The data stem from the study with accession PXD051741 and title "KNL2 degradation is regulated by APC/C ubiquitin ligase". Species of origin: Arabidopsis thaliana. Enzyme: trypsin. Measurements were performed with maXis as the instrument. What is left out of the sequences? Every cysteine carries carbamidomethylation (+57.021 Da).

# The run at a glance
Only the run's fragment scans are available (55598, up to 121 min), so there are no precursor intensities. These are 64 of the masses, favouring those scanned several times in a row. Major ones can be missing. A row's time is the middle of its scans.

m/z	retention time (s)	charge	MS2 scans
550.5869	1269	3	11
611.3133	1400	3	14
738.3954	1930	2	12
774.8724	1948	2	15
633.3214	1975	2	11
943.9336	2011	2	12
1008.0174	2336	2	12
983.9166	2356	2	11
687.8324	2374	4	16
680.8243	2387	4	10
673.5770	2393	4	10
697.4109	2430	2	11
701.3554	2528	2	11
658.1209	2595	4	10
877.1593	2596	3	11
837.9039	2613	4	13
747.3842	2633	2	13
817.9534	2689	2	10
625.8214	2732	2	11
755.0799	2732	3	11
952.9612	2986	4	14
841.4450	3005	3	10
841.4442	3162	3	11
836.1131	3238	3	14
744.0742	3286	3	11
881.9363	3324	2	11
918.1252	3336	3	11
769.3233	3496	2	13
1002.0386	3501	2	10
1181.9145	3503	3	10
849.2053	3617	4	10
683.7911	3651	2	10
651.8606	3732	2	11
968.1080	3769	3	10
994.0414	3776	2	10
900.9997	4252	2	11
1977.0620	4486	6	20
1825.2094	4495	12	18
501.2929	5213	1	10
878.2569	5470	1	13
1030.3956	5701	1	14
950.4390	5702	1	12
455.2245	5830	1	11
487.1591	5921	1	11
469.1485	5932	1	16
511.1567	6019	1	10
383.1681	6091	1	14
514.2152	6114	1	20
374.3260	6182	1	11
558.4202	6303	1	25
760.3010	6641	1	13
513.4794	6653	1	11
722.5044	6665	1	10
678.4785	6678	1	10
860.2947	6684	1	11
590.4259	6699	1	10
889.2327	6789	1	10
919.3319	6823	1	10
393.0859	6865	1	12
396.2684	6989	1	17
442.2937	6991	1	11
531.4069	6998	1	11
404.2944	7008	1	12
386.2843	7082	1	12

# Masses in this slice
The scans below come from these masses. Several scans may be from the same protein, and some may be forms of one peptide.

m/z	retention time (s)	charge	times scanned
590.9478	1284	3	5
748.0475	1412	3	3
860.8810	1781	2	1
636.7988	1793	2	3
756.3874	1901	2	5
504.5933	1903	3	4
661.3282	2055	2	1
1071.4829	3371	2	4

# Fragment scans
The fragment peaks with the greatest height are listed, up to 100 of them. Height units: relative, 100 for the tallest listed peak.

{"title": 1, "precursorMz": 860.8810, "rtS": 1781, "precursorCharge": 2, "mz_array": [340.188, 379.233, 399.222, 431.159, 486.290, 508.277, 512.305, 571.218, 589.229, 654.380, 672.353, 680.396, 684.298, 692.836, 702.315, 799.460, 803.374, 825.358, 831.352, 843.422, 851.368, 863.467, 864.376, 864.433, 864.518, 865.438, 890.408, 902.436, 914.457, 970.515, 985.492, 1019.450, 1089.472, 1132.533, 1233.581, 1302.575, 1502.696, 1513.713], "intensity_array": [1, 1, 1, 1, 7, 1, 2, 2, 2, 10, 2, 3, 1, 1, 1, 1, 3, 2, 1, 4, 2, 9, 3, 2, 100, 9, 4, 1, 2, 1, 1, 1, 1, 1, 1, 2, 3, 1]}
Peptide call: (+26)-AGEM(ox)GTLESPDDESIK
Certainty: 35%
Other candidates: something else (prob. 65%)
Annotation:
431.159: b4
571.218: b6-H2O
589.229: b6
684.298: b7-H2O
702.315: b7
803.374: y7
831.352: b8
890.408: y8
1019.450: y9
1132.533: y10
1233.581: y11

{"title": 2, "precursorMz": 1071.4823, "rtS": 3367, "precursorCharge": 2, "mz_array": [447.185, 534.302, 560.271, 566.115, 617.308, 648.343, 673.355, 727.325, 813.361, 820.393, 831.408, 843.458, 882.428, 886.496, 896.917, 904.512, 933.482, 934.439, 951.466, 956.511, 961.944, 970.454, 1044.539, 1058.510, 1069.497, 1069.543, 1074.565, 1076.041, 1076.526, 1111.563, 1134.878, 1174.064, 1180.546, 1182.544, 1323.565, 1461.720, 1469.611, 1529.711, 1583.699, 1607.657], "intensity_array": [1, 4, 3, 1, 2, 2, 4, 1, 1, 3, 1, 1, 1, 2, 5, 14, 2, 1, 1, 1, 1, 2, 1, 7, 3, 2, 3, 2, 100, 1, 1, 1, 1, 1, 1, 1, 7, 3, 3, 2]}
Peptide call: SDFPIICESCLGDNPYVR
Certainty: 99%
Annotation:
447.185: b4
534.302: y4
560.271: b5
648.343: y5
673.355: b6
820.393: y7
896.917: y15++
933.482: y8
961.944: y16-NH3++
970.454: y16++
1180.546: y10
1469.611: y12

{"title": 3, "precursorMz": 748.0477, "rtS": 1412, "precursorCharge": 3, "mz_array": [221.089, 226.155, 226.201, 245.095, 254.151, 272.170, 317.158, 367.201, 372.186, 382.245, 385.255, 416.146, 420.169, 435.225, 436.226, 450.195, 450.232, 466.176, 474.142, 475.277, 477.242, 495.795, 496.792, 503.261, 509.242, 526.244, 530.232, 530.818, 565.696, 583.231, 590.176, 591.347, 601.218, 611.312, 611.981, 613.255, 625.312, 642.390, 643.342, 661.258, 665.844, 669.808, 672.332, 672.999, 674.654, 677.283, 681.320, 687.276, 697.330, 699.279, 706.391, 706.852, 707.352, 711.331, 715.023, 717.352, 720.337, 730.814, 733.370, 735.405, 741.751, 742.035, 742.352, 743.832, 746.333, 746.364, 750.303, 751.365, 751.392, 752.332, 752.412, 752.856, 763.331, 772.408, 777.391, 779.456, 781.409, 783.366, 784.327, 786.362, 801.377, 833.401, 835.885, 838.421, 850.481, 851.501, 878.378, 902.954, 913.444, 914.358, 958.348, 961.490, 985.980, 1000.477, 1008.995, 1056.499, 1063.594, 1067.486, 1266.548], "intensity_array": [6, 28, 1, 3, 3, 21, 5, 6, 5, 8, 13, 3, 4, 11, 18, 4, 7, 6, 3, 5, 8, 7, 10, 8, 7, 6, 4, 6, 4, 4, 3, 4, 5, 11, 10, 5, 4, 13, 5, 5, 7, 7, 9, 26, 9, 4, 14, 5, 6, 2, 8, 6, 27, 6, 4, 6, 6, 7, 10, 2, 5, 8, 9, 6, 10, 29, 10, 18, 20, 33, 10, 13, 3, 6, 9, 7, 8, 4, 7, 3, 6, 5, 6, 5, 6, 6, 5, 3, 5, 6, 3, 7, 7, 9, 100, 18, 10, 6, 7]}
Peptide call: PKPDQDGANQQGGVAHSGLLPR
Certainty: 99%
Annotation:
226.155: b2
272.170: y2
385.255: y3
475.277: y9++
526.244: b10++
642.390: y6
672.999: y20+++
681.320: b6
720.337: b7-H2O
742.035: p-H2O+++
772.408: y16-H2O++
779.456: y7
781.409: y16++
835.885: b17-NH3++
850.481: y8
902.954: y18++
985.980: b20++
1000.477: y20-NH3++
1008.995: y20++
1063.594: y11

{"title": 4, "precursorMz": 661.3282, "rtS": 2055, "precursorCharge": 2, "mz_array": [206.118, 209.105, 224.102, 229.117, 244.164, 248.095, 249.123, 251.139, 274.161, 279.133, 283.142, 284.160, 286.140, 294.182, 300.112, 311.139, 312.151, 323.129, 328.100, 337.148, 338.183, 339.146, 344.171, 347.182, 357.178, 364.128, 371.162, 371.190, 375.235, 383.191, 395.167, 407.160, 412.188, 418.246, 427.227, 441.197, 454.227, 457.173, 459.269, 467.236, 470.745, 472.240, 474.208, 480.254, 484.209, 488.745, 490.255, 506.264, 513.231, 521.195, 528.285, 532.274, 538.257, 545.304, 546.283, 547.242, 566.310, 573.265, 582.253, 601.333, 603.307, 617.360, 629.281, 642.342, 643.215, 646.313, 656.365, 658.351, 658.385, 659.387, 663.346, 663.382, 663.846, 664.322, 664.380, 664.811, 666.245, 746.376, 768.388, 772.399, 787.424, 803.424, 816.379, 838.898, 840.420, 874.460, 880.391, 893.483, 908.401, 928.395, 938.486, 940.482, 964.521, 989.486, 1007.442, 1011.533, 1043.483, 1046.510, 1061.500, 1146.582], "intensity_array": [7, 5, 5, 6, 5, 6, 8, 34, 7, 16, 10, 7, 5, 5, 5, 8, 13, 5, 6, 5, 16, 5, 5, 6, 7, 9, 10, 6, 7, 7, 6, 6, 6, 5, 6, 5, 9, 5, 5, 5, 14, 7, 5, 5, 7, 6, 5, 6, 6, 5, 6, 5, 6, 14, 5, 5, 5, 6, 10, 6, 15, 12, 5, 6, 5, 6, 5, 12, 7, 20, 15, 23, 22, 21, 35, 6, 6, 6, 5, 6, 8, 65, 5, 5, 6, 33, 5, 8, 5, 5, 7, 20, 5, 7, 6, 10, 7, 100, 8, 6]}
Peptide call: FYAHGEIESIR
Certainty: 99%
Annotation:
283.142: a2
311.139: b2
375.235: y3
470.745: y8++
506.264: y9++
617.360: y5
803.424: y7
940.482: y8

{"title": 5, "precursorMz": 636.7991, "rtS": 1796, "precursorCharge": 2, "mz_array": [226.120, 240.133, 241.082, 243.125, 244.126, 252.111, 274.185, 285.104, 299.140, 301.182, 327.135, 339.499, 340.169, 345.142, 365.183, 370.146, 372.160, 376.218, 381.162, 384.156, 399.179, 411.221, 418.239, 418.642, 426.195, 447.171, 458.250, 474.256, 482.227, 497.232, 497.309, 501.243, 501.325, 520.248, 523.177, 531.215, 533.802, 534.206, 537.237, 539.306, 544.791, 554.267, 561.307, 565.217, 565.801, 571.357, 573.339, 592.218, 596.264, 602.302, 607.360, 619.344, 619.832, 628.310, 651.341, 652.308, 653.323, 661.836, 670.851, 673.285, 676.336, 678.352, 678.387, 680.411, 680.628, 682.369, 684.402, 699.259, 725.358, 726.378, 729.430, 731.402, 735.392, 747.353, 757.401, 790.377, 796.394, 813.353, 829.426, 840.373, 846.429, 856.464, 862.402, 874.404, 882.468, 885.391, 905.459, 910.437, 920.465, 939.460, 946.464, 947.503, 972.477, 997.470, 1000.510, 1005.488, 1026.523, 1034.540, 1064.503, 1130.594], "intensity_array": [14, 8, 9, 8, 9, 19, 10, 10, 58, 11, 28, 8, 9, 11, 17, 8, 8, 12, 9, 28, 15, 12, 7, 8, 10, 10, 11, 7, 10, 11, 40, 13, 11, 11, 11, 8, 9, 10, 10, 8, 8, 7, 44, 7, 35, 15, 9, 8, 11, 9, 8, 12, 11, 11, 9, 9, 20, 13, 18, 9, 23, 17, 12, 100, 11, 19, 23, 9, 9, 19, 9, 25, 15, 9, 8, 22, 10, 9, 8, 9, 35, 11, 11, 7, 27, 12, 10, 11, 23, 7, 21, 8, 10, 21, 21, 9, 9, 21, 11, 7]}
Peptide call: YYGVNDPVAM(ox)K
Certainty: 99%
Annotation:
299.140: a2
327.135: b2
365.183: y3
384.156: b3
497.309: y5-CH4SO
561.307: y5
676.336: y6
726.378: y7-CH4SO
790.377: y7
882.468: y9-CH4SO
946.464: y9

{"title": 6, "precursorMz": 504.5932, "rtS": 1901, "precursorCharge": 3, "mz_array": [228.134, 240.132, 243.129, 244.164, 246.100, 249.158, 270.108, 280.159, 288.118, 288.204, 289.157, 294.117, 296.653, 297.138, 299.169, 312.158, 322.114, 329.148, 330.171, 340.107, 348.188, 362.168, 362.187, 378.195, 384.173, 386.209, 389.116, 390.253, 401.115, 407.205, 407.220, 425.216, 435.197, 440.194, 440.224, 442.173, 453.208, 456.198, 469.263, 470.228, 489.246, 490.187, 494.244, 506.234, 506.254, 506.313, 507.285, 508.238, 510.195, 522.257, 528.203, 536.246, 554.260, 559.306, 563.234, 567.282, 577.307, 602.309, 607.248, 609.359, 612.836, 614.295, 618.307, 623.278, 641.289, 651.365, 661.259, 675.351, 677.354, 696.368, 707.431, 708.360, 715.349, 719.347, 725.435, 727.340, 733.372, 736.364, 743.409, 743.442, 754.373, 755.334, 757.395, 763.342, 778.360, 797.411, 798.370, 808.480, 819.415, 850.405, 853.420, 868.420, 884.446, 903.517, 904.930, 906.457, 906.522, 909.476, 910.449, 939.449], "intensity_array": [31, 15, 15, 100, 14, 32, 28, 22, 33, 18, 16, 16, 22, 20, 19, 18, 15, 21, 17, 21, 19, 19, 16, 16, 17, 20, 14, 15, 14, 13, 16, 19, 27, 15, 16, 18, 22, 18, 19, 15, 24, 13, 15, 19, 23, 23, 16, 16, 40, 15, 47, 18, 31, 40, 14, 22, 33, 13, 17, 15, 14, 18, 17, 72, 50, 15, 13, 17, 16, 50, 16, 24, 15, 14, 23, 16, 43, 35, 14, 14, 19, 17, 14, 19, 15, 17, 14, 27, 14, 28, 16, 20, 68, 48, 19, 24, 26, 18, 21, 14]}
Peptide call: DTALNISTHDSIPK
Certainty: 90%
Annotation:
244.164: y2
270.108: b3-H2O
280.159: y5++
288.118: b3
559.306: y5
612.836: y11++
696.368: y6
715.349: b7
797.411: y7
884.446: y8

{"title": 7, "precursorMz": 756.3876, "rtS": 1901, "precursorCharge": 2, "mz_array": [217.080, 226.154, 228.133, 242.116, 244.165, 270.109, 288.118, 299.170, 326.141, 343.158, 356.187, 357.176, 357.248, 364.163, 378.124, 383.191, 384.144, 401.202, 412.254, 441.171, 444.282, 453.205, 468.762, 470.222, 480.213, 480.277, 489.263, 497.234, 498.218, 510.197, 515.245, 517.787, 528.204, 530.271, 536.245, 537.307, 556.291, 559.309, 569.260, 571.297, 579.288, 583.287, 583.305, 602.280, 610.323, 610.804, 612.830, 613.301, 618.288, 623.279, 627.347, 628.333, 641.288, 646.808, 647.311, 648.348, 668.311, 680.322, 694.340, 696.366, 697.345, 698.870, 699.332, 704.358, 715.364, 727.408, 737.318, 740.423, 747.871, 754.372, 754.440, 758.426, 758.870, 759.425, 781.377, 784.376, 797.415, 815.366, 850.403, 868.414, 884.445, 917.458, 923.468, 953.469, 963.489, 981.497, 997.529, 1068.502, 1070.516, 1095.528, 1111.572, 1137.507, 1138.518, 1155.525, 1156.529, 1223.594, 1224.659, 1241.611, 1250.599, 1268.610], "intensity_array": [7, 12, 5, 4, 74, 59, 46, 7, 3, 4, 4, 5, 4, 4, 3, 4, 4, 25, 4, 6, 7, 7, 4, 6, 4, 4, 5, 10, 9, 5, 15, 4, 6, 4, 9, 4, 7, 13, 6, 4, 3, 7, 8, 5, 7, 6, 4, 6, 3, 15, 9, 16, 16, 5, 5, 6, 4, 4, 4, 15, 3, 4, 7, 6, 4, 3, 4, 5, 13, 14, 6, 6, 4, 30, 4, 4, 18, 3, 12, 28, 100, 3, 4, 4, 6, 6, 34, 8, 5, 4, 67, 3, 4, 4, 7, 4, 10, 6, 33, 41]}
Same neutral mass as scan 6, at another charge and at about the same time. The peaks in common include that scan's b3, b7, y2, y5, y6, y7, y8 and y11++.
Peptide call: DTALNISTHDSIPK
Certainty: 99%
Annotation:
217.080: b2
226.154: y2-H2O
228.133: internal-LN
244.165: y2
270.109: b3-H2O
288.118: b3
299.170: internal-ALN
357.248: y3
383.191: b4-H2O
401.202: b4
412.254: internal-ALNI
441.171: internal-STHD
444.282: y4
453.205: internal-HDSI
497.234: b5-H2O
498.218: b5-NH3
515.245: b5
556.291: y10++
559.309: y5
569.260: b11-H2O++
610.323: b6-H2O
612.830: y11++
628.333: b6
648.348: y12++
696.366: y6
697.345: b7-H2O
698.870: y13++
715.364: b7
747.871: p-NH3++
797.415: y7
884.445: y8
953.469: b9
997.529: y9
1068.502: b10
1111.572: y10
1137.507: b11-H2O
1138.518: b11-H2O isotope
1155.525: b11
1224.659: y11
1250.599: b12-H2O
1268.610: b12

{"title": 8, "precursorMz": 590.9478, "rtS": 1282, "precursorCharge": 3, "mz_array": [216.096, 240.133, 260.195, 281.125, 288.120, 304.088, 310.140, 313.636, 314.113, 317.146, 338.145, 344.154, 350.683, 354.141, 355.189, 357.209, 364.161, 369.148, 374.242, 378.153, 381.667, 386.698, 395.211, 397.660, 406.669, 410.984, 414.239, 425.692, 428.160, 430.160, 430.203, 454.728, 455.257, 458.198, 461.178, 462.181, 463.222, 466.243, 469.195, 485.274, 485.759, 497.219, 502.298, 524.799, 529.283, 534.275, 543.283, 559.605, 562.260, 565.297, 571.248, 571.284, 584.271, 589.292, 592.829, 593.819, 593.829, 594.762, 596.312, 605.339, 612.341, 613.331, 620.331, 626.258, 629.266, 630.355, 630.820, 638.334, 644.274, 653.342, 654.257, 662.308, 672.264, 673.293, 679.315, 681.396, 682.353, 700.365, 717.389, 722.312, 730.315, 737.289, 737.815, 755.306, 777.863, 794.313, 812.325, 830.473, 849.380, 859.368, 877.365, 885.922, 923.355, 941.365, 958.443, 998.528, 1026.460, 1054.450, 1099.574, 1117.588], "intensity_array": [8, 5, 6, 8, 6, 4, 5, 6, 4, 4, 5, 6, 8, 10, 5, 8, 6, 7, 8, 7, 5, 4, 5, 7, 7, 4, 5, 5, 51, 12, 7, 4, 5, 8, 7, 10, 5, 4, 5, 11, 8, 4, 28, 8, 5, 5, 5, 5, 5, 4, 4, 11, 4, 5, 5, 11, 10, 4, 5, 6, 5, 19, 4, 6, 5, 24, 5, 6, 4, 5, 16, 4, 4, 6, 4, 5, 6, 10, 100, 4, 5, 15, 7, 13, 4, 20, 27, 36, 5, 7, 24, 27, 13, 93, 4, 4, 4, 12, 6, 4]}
Peptide call: HE(me)M(ox)PETGELSQQNIK
Certainty: 90%
Annotation:
216.096: internal-SQ
260.195: y2
281.125: b2
288.120: internal-ETG
344.154: internal-SQQ
350.683: y6-NH3++
357.209: y3-NH3
364.161: b3-CH4SO
369.148: b6-H2O++
374.242: y3
378.153: b6++
397.660: b7-H2O++
406.669: b7++
428.160: b3
458.198: internal-SQQN
462.181: b8-H2O++
485.274: y4-NH3
502.298: y4
571.248: b10++
613.331: y5-NH3
626.258: a5
630.355: y5
654.257: b5
700.365: y6-NH3
717.389: y6
737.289: b6-H2O
755.306: b6
794.313: b7-H2O
812.325: b7
830.473: y7
877.365: b8-CH4SO
885.922: p++
923.355: b8-H2O
941.365: b8
998.528: y9-H2O
1026.460: a9
1054.450: b9
1099.574: y10-H2O
1117.588: y10

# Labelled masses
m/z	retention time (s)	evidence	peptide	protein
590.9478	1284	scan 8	HE(me)M(ox)PETGELSQQNIK	At1g07360 (or a close relative)
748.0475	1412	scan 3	PKPDQDGANQQGGVAHSGLLPR	At1g07360
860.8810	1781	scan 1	(+26)-AGEM(ox)GTLESPDDESIK (only a guess)	At1g07360, if the peptide is right
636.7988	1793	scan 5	YYGVNDPVAM(ox)K	At1g07360
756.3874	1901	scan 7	DTALNISTHDSIPK	At1g07360 (or a close relative)
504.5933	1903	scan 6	DTALNISTHDSIPK	At1g07360 (or a close relative)
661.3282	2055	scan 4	FYAHGEIESIR	At1g07360 (or a close relative)
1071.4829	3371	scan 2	SDFPIICESCLGDNPYVR	At1g07360 (or a close relative)

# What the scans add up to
- Scans 2, 3, 4, 5, 6, 7 and 8: 6 peptides of Zinc finger CCCH domain-containing protein 4 (At1g07360, Q9LNV5). These scans cover residues 17-34, 97-110, 181-195, 198-208, 248-258 and 301-322 of its 481 residues. 4 of the peptides could also come from a close relative. Scan 1 may belong here too.